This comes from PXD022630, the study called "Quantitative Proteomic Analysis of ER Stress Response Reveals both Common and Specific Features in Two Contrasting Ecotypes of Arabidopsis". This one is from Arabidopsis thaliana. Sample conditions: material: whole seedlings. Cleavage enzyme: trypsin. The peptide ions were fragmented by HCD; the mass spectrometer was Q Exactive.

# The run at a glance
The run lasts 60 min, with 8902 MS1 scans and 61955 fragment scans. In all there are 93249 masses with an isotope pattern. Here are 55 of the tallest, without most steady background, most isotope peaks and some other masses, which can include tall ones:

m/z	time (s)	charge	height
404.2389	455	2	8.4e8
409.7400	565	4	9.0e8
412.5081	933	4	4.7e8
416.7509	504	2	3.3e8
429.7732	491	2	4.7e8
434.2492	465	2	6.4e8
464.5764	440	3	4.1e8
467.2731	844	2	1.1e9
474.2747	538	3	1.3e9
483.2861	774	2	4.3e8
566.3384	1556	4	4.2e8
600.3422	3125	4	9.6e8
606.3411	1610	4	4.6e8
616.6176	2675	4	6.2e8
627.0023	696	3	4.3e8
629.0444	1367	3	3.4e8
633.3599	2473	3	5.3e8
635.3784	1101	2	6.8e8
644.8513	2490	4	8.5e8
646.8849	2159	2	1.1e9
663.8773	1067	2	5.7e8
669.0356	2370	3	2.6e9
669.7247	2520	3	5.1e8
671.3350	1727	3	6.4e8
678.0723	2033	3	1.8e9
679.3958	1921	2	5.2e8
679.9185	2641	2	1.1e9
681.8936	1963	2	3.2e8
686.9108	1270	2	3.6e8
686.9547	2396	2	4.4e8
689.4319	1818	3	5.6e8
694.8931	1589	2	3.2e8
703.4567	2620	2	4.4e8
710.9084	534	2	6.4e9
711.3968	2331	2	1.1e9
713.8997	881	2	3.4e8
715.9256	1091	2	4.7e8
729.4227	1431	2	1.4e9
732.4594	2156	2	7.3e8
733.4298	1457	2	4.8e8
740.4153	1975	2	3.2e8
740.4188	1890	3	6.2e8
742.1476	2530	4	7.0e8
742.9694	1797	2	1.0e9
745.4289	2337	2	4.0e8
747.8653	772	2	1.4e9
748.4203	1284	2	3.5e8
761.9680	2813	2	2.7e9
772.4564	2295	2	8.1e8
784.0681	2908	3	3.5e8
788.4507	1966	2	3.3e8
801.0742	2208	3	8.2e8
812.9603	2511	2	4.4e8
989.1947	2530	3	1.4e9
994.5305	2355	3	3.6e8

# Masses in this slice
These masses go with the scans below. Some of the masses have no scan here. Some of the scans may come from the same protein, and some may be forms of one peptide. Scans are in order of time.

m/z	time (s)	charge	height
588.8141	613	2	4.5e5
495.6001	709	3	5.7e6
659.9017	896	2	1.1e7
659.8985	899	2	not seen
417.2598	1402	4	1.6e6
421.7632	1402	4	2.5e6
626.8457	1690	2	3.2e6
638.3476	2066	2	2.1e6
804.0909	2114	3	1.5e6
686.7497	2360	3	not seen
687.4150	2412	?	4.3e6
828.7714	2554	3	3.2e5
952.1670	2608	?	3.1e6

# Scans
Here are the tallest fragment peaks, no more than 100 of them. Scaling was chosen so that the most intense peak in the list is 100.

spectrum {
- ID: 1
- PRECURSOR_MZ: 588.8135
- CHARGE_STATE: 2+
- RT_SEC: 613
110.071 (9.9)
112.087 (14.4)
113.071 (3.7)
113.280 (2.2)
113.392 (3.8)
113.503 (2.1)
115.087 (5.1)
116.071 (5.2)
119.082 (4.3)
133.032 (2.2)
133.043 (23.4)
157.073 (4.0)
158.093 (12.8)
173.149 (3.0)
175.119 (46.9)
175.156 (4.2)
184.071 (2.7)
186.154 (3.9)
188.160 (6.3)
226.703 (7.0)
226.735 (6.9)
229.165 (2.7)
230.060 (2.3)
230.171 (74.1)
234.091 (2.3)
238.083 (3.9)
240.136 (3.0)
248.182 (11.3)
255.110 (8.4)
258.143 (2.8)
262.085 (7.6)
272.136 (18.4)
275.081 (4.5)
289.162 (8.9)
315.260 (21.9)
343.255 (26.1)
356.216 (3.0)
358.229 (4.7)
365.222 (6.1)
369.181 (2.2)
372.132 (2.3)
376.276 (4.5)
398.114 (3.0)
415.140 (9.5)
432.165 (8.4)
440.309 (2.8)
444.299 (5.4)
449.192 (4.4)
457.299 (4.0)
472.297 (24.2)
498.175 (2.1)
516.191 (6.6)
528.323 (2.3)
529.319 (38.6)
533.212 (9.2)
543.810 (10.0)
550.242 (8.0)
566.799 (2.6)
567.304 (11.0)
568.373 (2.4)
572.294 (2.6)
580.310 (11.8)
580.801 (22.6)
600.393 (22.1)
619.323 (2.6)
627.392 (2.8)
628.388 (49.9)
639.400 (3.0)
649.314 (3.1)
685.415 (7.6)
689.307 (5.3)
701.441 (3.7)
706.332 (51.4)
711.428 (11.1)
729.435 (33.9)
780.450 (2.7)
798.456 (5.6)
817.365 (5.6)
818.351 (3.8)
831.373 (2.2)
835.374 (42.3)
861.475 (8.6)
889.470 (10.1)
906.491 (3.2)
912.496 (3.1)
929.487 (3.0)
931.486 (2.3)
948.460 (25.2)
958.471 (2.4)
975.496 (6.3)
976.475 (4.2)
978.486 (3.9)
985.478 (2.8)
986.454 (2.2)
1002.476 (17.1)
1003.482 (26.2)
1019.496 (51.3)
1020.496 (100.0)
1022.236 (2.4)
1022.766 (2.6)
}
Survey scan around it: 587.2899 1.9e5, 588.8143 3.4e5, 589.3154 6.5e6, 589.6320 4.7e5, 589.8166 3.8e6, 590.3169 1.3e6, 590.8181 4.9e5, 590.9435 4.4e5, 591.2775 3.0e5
Best match: unidentified
Some peaks fit a peptide that may have been co-isolated: [TMT6plex]-LEGVTC[Carbamidomethyl]NR, charge 2, m/z 589.32; its peaks: y1 at 175.119, y2 at 289.162, y3 at 449.192, b2 at 472.297, b3 at 529.319, y4 at 550.242, b4 at 628.388, y5 at 649.314, y6 at 706.332, b5 at 729.435, y7 at 835.374, b6 at 889.470

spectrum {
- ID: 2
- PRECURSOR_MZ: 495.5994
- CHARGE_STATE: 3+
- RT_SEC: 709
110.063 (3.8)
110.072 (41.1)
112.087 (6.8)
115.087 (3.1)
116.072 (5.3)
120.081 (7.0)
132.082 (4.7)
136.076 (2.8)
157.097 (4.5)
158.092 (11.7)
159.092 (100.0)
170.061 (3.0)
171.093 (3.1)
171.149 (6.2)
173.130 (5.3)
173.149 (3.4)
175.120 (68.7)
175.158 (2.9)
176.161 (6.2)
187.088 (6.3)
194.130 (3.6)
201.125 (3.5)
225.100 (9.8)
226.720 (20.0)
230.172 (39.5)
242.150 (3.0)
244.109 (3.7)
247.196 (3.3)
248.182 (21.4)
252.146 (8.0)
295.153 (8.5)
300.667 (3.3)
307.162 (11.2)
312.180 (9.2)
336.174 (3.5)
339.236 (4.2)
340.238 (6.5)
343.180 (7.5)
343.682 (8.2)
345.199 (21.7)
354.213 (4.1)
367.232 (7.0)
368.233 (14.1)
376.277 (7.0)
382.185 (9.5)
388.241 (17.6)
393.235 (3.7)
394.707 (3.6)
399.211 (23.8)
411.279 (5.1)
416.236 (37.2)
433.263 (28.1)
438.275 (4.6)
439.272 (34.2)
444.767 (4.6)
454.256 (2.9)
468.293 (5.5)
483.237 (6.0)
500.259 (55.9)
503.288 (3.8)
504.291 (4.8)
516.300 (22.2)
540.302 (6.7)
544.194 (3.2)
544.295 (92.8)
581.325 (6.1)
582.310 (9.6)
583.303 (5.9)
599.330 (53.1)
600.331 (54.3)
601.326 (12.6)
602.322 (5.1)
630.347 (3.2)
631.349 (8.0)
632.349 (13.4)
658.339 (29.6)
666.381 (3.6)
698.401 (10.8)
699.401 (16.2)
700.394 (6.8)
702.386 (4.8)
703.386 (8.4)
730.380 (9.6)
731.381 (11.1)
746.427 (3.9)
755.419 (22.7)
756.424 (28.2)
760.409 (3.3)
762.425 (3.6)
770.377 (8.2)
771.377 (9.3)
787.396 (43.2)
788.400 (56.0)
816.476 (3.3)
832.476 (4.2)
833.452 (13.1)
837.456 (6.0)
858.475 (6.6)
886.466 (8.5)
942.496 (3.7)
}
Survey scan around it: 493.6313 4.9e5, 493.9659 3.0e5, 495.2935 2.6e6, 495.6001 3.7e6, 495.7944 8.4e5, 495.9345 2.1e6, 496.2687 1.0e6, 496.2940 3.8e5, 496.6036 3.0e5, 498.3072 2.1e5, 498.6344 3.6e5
Best match: [TMT6plex]-DAQWGVVTSHR (highly likely, 90%)
Protein: Cytosolic enolase 3 (ENO3, Q9ZW34)
Matched peaks: immonium W at 159.092, b3 at 544.295, y1 at 175.120, y4 at 500.259, y5 at 599.330, b5 at 787.396, immonium H at 110.072, cleaved tag at 230.172, b2 at 416.236, y3 at 399.211, y7 at 755.419, a3 at 516.300, b1 at 345.199, a2 at 388.241, y1-NH3 at 158.092, y6 at 698.401, int(SH) at 225.100, b4 at 730.380, y3-NH3 at 382.185, y2 at 312.180, y2-NH3 at 295.153, b6 at 886.466, b5-NH3 at 770.377, int(WGV) at 343.180, immonium R-NH3 at 112.087, a6 at 858.475, y4-NH3 at 483.237, int(VT-CO) at 173.130, a4 at 702.386, int(GV) at 157.097, int(WG) at 244.109, int(VT) at 201.125

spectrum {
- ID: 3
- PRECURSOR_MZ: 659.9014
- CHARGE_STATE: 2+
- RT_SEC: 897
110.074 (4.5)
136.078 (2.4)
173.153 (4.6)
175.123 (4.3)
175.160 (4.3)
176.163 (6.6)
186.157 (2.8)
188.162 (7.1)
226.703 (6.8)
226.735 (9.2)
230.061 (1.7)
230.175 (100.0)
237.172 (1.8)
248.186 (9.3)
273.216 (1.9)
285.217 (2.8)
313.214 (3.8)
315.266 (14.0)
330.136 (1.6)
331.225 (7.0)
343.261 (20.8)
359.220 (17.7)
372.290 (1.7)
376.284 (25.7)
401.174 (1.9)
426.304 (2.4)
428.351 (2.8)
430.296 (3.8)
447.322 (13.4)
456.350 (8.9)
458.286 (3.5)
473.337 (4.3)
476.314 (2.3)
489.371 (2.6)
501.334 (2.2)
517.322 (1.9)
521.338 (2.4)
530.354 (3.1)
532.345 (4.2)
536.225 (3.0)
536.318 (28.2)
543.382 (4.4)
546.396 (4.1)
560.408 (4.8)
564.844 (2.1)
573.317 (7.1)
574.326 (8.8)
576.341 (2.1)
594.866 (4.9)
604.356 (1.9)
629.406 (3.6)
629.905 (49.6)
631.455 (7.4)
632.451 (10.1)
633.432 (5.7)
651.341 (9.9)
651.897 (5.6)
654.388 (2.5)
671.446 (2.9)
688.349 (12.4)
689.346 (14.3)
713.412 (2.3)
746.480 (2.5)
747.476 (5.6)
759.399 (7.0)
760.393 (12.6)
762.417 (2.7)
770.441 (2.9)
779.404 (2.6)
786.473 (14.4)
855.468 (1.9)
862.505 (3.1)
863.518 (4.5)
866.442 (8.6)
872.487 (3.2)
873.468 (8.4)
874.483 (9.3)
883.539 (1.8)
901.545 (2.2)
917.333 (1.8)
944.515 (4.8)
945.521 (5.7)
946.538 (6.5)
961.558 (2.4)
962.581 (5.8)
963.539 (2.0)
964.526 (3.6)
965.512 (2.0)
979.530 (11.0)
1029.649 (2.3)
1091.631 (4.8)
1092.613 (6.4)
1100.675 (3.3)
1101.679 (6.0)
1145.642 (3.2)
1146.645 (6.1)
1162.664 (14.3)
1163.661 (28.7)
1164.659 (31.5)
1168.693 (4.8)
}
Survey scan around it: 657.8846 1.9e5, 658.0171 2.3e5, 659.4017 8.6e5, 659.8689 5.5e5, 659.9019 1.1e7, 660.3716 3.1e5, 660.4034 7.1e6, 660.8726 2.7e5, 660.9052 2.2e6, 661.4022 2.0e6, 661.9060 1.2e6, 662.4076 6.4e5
Best match: [TMT6plex]-EVDDAIAK[TMT6plex] (almost certain, 99%)
Protein: Pyruvate dehydrogenase E1 component subunit alpha-1, mitochondrial (E1 ALPHA, P52901)
Matched peaks: cleaved tag at 230.175, y1 at 376.284, b1 at 359.220, y2 at 447.322, b4 at 688.349, y4 at 631.455, b3 at 573.317, b5 at 759.399, a1 at 331.225, y3 at 560.408, y3-NH3 at 543.382, a2 at 430.296, b2 at 458.286, b6 at 872.487, y5 at 746.480

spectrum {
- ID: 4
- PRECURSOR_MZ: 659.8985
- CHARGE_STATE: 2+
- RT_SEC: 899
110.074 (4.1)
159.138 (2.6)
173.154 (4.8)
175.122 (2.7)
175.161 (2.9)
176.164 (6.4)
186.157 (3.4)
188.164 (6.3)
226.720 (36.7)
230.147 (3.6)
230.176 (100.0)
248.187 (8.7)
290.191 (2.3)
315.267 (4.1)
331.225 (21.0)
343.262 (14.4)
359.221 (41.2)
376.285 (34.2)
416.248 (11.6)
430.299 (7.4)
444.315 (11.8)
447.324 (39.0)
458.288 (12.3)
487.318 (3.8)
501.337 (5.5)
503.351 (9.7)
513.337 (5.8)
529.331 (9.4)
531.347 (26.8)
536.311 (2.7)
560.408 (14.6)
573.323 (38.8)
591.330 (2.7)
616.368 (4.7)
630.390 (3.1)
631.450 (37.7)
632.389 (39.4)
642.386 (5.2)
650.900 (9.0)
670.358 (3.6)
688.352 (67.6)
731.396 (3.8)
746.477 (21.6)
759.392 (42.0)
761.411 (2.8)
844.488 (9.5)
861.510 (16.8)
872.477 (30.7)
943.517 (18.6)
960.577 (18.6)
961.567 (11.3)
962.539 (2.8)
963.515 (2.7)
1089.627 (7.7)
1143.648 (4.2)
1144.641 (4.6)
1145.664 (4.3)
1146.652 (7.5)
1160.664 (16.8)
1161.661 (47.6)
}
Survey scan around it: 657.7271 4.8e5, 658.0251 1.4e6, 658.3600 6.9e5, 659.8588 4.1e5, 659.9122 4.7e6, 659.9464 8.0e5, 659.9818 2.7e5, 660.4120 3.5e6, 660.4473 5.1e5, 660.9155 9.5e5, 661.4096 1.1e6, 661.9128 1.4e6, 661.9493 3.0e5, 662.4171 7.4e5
The same precursor as scan 3 and at about the same time. Shared peaks include that scan's b4, b5, b6, y1, y2, y3, y4 and y5.
Best match: [TMT6plex]-EVDDAIAK[TMT6plex] (almost certain, 99%)
Protein: Pyruvate dehydrogenase E1 component subunit alpha-1, mitochondrial (E1 ALPHA, P52901)
Matched peaks: cleaved tag at 230.176, b4 at 688.352, b5 at 759.392, b1 at 359.221, y2 at 447.324, b3 at 573.323, y4 at 631.450, y1 at 376.285, b6 at 872.477, y5 at 746.477, a1 at 331.225, b7 at 943.517, y7 at 960.577, y6 at 861.510, y3 at 560.408, b2 at 458.288, y7 iso1 at 961.567, y6-NH3 at 844.488, precursor-H2O²⁺ at 650.900, a2 at 430.299, a5 at 731.396

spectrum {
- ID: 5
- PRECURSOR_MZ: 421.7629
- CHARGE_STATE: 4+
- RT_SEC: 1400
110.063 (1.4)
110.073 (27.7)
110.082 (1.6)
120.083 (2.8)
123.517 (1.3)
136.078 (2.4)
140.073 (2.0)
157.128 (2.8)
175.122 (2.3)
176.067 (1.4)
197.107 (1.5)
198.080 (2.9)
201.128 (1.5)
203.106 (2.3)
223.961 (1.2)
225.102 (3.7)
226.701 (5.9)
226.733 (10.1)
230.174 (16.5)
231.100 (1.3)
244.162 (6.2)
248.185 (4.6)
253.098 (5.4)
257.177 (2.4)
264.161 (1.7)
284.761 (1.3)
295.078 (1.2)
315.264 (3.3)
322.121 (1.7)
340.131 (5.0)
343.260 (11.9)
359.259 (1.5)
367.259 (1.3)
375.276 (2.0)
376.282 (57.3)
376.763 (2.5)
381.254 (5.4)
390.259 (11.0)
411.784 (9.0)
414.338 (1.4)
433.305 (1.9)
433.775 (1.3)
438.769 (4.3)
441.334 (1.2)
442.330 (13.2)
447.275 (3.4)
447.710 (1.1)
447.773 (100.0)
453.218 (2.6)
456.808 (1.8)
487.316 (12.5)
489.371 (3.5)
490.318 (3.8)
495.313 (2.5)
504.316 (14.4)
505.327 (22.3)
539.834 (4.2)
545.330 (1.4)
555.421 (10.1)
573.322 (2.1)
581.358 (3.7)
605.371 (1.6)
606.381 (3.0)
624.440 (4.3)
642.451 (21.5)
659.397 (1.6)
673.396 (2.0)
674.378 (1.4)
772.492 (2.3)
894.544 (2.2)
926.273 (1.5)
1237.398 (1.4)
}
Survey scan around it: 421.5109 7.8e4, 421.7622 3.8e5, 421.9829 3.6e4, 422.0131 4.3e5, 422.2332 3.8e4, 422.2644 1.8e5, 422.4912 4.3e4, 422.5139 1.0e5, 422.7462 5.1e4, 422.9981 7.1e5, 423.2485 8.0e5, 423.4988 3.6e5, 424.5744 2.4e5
Best match: [TMT6plex]-LVLSHDLATEK[TMT6plex] (almost certain, 99%)
Protein: Pyruvate dehydrogenase E1 component subunit alpha-1, mitochondrial (E1 ALPHA, P52901)
Matched peaks: b6²⁺ at 447.773, y1 at 376.282, immonium H at 110.073, y2 at 505.327, b4 at 642.451, cleaved tag at 230.174, b7²⁺ at 504.316, b2 at 442.330, y2-H2O at 487.316, b1 at 343.260, b5²⁺ at 390.259, b3 at 555.421, y2-H2O²⁺ at 244.162, b5-H2O²⁺ at 381.254, int(HD) at 253.098, int(SHD) at 340.131, b4-H2O at 624.440, b6-H2O²⁺ at 438.769, b8²⁺ at 539.834, int(SH) at 225.102, b9-H2O²⁺ at 581.358, a1 at 315.264, y3 at 606.381, int(LSHD) at 453.218, b7-H2O²⁺ at 495.313, y5-H2O at 772.492, int(TE-CO) at 203.106, b6 at 894.544, int(SHD-H2O) at 322.121, y4-H2O at 659.397, y1-NH3 at 359.259, int(LS) at 201.128, int(SH-CO) at 197.107, a2 at 414.338, int(TE) at 231.100

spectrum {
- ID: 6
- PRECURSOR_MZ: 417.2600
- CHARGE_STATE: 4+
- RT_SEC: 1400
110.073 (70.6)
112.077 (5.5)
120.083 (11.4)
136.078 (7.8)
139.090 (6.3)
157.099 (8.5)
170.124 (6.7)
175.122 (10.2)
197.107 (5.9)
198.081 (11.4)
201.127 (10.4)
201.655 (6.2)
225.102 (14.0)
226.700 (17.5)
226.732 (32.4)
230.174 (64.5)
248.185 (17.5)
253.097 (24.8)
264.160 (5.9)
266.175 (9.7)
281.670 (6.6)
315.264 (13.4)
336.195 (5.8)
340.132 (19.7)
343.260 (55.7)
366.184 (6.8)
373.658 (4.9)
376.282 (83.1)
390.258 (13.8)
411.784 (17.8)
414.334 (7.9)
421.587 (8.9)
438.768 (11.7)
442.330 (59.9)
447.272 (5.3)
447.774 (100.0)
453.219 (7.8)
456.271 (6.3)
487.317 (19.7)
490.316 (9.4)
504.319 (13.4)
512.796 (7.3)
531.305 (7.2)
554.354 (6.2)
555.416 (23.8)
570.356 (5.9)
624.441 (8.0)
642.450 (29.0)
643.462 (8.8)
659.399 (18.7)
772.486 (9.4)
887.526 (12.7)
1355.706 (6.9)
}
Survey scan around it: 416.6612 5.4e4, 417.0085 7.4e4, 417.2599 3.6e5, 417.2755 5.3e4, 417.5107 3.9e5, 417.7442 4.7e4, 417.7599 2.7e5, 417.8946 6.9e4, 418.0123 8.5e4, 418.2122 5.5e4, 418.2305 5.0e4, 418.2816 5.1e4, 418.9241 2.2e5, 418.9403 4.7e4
Compared with scan 5, the neutral mass is about 18.01 Da lighter. Recurring here: scan 5's b1, b2, b3, b4, b5²⁺, b6²⁺, b7²⁺ and y1. Shifted by that mass: that scan's y2 to 487.317.
Best match: [TMT6plex]-LVLSHDLATE[Dehydrated]K[TMT6plex] (about even, 55%) / [TMT6plex]-LVLSHDLAT[Dehydrated]EK[TMT6plex] (less likely, 35%)
The fragments leave the site open.
Protein: Pyruvate dehydrogenase E1 component subunit alpha-1, mitochondrial (E1 ALPHA, P52901)
Matched peaks (best match): b6²⁺ at 447.774, y1 at 376.282, immonium H at 110.073, cleaved tag at 230.174, b2 at 442.330, b1 at 343.260, b4 at 642.450, int(HD) at 253.097, b3 at 555.416, int(SHD) at 340.132, y2 at 487.317, y4 at 659.399, int(SH) at 225.102, b5²⁺ at 390.258, b7²⁺ at 504.319, a1 at 315.264, y6 at 887.526, b6-H2O²⁺ at 438.768, int(LS) at 201.127, y5 at 772.486, b4 iso1 at 643.462, b4-H2O at 624.441, a2 at 414.334, int(LSHD) at 453.219, y7²⁺ at 512.796, int(HDL) at 366.184, int(SH-CO) at 197.107, y3-H2O at 570.356

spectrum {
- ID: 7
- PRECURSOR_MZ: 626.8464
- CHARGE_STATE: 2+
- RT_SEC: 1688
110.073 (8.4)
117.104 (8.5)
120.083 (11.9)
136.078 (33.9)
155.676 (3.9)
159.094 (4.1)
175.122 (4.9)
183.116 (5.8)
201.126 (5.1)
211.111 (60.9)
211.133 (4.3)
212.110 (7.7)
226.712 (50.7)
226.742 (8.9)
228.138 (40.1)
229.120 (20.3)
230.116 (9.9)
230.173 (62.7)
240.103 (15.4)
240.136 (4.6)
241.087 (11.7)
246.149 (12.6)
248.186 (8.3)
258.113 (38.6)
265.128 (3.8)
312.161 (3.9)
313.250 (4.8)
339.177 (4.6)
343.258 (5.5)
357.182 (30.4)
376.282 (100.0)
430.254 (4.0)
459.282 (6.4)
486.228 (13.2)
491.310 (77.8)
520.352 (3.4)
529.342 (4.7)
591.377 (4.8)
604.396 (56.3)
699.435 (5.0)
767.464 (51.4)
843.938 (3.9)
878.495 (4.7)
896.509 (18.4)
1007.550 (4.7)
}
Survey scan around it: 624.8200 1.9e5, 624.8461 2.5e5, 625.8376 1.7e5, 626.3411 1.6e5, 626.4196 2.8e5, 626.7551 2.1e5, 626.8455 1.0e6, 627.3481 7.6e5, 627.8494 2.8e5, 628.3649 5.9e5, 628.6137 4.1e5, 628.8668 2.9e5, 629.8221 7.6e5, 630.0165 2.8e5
Best match: [Acetyl]-SVQEYLDK[TMT6plex] (almost certain, 99%)
Protein: Cytosolic enolase 3 (ENO3, Q9ZW34)
Matched peaks: y1 at 376.282, y2 at 491.310, cleaved tag at 230.173, b2-H2O at 211.111, y3 at 604.396, y4 at 767.464, int(VQ) at 228.138, int(QE) at 258.113, immonium Y at 136.078, b3 at 357.182, b2 at 229.120, y5 at 896.509, int(QE-H2O) at 240.103, b4 at 486.228, int(QE-CO) at 230.116, b2-H2O iso1 at 212.110, a2 at 201.126, y5-H2O at 878.495, y6-NH3 at 1007.550

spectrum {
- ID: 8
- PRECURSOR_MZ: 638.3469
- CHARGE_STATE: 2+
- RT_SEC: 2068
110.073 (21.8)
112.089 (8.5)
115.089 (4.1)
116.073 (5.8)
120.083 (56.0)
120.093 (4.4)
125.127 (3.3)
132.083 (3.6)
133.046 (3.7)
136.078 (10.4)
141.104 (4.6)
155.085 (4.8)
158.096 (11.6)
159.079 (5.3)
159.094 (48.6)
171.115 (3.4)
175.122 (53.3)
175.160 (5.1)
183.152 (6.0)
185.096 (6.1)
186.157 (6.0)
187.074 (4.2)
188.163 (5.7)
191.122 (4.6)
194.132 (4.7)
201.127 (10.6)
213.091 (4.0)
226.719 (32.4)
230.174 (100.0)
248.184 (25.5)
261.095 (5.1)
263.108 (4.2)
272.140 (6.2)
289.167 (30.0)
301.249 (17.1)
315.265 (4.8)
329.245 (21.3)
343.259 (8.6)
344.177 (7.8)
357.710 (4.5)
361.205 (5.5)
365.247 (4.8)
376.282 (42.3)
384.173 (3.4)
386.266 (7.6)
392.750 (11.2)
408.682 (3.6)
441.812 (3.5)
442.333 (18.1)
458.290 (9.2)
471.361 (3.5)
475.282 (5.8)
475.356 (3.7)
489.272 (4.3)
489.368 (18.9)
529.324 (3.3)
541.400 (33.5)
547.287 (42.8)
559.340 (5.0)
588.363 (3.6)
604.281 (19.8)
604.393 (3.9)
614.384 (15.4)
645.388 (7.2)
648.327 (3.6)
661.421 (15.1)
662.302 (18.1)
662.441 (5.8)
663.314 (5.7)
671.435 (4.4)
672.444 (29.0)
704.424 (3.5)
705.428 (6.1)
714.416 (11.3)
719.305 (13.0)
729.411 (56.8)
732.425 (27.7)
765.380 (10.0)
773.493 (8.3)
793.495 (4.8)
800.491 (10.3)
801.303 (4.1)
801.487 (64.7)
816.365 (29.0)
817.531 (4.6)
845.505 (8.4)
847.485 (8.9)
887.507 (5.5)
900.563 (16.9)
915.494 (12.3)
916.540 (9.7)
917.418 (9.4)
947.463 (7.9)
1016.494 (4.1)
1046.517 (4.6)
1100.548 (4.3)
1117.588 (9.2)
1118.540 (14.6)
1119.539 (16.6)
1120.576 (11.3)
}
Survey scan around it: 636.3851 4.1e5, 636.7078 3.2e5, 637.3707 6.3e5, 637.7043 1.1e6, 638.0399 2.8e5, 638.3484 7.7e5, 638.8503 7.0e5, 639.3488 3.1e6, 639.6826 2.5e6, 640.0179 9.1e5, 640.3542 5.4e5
Best match: [TMT6plex]-VGIDDWWR (almost certain, 99%)
Protein: Cellulose synthase A catalytic subunit 5 [UDP-forming] (CESA5, Q8L778) (or a close relative)
Matched peaks: cleaved tag at 230.174, b5 at 729.411, y1 at 175.122, immonium W at 159.094, y3 at 547.287, b1 at 329.245, a1 at 301.249, b4 at 614.384, b6 at 915.494, y1-NH3 at 158.096, immonium R-NH3 at 112.089, y7 at 947.463, y2-NH3 at 344.177, b2 at 386.266, a6 at 887.507, y2 at 361.205, a3 at 471.361
Likely also present: [TMT6plex]-VIVMEVVTPDEADNR, charge 3, m/z 639.35; its peaks: y2 at 289.167, b2 at 442.333, b3 at 541.400, y5 at 604.281, b4 at 672.444, y6 at 719.305, b5 at 801.487, y7 at 816.365, b6 at 900.563, y8 at 917.418, y9 at 1016.494

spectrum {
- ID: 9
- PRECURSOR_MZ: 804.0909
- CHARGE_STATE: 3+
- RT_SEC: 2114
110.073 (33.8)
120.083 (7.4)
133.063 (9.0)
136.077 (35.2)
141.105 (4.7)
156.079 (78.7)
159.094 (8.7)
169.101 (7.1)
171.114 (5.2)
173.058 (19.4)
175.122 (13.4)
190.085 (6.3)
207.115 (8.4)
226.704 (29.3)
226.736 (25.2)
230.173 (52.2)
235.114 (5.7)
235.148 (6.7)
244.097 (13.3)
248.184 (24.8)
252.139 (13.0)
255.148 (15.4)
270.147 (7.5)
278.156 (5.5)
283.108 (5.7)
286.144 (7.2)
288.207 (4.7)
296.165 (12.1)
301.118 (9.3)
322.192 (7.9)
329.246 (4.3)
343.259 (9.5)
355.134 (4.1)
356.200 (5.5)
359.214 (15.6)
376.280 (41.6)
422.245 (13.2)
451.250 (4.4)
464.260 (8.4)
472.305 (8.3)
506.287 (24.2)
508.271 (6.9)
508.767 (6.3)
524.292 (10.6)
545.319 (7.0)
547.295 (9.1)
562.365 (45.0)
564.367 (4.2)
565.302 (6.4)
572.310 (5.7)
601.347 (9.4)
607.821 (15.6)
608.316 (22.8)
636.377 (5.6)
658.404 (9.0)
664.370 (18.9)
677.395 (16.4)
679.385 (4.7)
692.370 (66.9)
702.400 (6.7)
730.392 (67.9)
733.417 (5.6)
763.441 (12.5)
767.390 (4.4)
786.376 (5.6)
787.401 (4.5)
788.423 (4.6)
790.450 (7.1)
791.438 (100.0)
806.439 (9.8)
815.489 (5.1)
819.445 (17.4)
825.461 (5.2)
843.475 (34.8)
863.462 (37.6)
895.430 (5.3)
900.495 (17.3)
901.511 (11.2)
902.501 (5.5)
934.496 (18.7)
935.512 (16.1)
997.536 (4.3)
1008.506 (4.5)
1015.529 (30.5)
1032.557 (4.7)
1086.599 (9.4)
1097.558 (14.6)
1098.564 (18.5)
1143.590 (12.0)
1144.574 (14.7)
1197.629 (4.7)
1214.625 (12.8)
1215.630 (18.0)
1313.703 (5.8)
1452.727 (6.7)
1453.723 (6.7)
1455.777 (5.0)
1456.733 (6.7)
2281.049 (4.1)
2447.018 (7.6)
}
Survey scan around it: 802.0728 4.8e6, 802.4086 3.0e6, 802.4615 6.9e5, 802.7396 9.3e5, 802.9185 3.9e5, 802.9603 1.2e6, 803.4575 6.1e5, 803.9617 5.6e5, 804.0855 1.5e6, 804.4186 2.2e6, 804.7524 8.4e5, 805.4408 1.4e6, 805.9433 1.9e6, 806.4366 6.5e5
Best match: [TMT6plex]-IEEELGDQAVYAGEDWK[TMT6plex] (almost certain, 99%)
Protein: Cytosolic enolase 3 (ENO3, Q9ZW34)
Matched peaks: b4 at 730.392, cleaved tag at 230.173, y2 at 562.365, y1 at 376.280, y5 at 863.462, immonium Y at 136.077, b5 at 843.475, b7 at 1015.529, y6 at 934.496, y7 iso1 at 1098.564, b9 iso1 at 1215.630, b6 at 900.495, y3 at 677.395, y6 iso1 at 935.512, y7 at 1097.558, b9 at 1214.625, b8 at 1143.590, b6 iso1 at 901.511, y4 at 806.439, b1 at 343.259, b3 at 601.347, int(GDQ) at 301.118, immonium W at 159.094, b2 at 472.305, int(LGD) at 286.144, a4 at 702.400, b10 at 1313.703, b6 iso2 at 902.501, b5-H2O at 825.461, a5 at 815.489, y4-H2O at 788.423

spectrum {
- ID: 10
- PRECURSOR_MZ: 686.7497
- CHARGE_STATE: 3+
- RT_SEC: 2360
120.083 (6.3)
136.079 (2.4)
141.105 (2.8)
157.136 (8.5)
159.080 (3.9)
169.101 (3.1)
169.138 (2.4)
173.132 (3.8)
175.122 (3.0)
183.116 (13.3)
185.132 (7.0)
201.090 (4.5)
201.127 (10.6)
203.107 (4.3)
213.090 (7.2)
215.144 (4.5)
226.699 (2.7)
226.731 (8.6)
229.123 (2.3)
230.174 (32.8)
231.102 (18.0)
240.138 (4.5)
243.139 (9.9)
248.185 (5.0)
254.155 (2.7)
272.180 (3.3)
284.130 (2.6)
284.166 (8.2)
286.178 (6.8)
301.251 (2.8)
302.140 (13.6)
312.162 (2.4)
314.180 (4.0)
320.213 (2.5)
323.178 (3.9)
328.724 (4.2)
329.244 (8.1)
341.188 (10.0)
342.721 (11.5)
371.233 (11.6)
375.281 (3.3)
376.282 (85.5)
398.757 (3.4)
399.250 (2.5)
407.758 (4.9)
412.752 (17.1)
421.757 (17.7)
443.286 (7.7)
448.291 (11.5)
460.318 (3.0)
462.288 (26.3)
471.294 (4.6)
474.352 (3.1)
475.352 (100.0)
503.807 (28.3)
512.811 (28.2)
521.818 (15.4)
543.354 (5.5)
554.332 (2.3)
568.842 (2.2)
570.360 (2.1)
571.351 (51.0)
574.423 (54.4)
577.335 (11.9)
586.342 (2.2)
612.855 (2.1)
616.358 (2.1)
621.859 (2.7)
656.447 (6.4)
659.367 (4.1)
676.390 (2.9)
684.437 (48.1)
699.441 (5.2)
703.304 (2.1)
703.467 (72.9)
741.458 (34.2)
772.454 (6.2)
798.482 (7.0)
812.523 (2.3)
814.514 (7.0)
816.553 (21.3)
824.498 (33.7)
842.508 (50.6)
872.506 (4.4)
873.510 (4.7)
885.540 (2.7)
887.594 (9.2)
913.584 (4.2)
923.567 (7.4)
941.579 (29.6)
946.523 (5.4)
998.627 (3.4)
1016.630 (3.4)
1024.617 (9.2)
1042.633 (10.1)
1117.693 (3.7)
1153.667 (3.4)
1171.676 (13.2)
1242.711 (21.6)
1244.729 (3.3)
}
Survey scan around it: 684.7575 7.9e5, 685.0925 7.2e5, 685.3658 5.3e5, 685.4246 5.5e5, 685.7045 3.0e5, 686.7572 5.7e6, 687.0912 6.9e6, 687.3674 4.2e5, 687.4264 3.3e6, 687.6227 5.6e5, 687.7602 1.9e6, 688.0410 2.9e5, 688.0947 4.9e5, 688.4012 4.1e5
Best match: [TMT6plex]-VNQIGTVTEAIEVVK[TMT6plex] (almost certain, 99%)
Protein: Cytosolic enolase 3 (ENO3, Q9ZW34)
Matched peaks: y2 at 475.352, y1 at 376.282, y4 at 703.467, y3 at 574.423, b3 at 571.351, b6 at 842.508, b4 at 684.437, b5 at 741.458, b6-H2O at 824.498, cleaved tag at 230.174, b7 at 941.579, b10 at 1242.711, y5 at 816.553, int(TE) at 231.102, int(TEA) at 302.140, int(TV-H2O) at 183.116, b9 at 1171.676, int(IGTV) at 371.233, int(TV) at 201.127, b8 at 1042.633, int(IE) at 243.139, y6 at 887.594, b8-H2O at 1024.617, int(AI-CO) at 157.136, b1 at 329.244, b2 at 443.286, b7-H2O at 923.567, int(TE-H2O) at 213.090, int(AI) at 185.132, a6 at 814.514, a4 at 656.447, a3 at 543.354, int(IE-CO) at 215.144, int(EA) at 201.090, int(TE-CO) at 203.107, a7 at 913.584, int(EAI) at 314.180, int(GT) at 159.080, int(TV-CO) at 173.132, y8 at 1117.693, y7-H2O at 998.627, b9-H2O at 1153.667, y7 at 1016.630, a1 at 301.251, int(TEA-H2O) at 284.130, int(EV) at 229.123

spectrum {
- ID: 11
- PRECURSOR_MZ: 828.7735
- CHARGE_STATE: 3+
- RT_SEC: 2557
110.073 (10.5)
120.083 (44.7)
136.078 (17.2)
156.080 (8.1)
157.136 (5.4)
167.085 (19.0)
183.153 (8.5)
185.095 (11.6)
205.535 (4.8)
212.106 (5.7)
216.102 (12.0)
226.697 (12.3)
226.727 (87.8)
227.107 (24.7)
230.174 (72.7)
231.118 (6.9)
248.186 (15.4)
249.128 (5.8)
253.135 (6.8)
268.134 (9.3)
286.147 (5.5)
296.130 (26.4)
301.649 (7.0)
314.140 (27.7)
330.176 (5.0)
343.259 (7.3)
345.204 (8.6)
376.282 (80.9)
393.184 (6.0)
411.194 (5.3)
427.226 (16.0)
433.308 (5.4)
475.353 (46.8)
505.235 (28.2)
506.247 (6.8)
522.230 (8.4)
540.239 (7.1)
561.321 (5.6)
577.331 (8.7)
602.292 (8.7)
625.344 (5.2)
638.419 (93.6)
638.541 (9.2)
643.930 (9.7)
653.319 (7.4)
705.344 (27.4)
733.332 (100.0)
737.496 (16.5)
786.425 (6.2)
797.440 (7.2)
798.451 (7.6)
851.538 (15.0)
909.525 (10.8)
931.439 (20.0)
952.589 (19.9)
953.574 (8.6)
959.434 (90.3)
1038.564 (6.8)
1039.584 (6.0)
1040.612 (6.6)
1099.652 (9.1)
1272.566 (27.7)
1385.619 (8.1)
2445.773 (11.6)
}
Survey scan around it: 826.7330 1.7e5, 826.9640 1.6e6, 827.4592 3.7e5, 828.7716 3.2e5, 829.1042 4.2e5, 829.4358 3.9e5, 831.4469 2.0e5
Best match: [TMT6plex]-DC[Carbamidomethyl]PMPEPSELFTNVYVK[TMT6plex] (almost certain, 99%)
Protein: Pyruvate dehydrogenase E1 component subunit alpha-1, mitochondrial (E1 ALPHA, P52901)
Matched peaks: b4 at 733.332, y3 at 638.419, b6 at 959.434, y1 at 376.282, cleaved tag at 230.174, y2 at 475.353, immonium F at 120.083, b2 at 505.235, b9 at 1272.566, int(EPS) at 314.140, a4 at 705.344, int(EPS-H2O) at 296.130, int(PE) at 227.107, a6 at 931.439, y6 at 952.589, int(PS-H2O) at 167.085, immonium Y at 136.078, y4 at 737.496, int(PSEL) at 427.226, y5 at 851.538, int(TN) at 216.102, int(PS) at 185.095, y7 at 1099.652, b3 at 602.292, b1 at 345.204, int(PEPSEL) at 653.319, int(PEPSE) at 540.239, int(FT-H2O) at 231.118, b2 iso1 at 506.247, int(FT) at 249.128, int(PEPS) at 411.194, int(SEL) at 330.176

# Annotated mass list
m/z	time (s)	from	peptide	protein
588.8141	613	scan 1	unlabelled	-
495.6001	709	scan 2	[TMT6plex]-DAQWGVVTSHR	ENO3
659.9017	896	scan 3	[TMT6plex]-EVDDAIAK[TMT6plex]	E1 ALPHA
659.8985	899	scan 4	[TMT6plex]-EVDDAIAK[TMT6plex]	E1 ALPHA
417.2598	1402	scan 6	[TMT6plex]-LVLSHDLATE[Dehydrated]K[TMT6plex] (site uncertain)	E1 ALPHA
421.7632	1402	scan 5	[TMT6plex]-LVLSHDLATEK[TMT6plex]	E1 ALPHA
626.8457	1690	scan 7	[Acetyl]-SVQEYLDK[TMT6plex]	ENO3
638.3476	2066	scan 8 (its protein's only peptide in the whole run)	[TMT6plex]-VGIDDWWR	CESA5 (or a close relative) (rests on one peptide)
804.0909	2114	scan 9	[TMT6plex]-IEEELGDQAVYAGEDWK[TMT6plex]	ENO3
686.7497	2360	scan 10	[TMT6plex]-VNQIGTVTEAIEVVK[TMT6plex]	ENO3
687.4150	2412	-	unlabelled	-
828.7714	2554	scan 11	[TMT6plex]-DC[Carbamidomethyl]PMPEPSELFTNVYVK[TMT6plex]	E1 ALPHA
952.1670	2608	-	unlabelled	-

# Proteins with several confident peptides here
- Scans 2, 7, 9 and 10: 4 peptides of Cytosolic enolase 3 (ENO3, Q9ZW34). These scans cover residues 2-9, 387-401, 405-415 and 456-472 of its 475 residues.
- Scans 3, 4, 5, 6 and 11: 3 peptides of Pyruvate dehydrogenase E1 component subunit alpha-1, mitochondrial (E1 ALPHA, P52901). These scans cover residues 322-332, 344-351 and 354-370 of its 389 residues.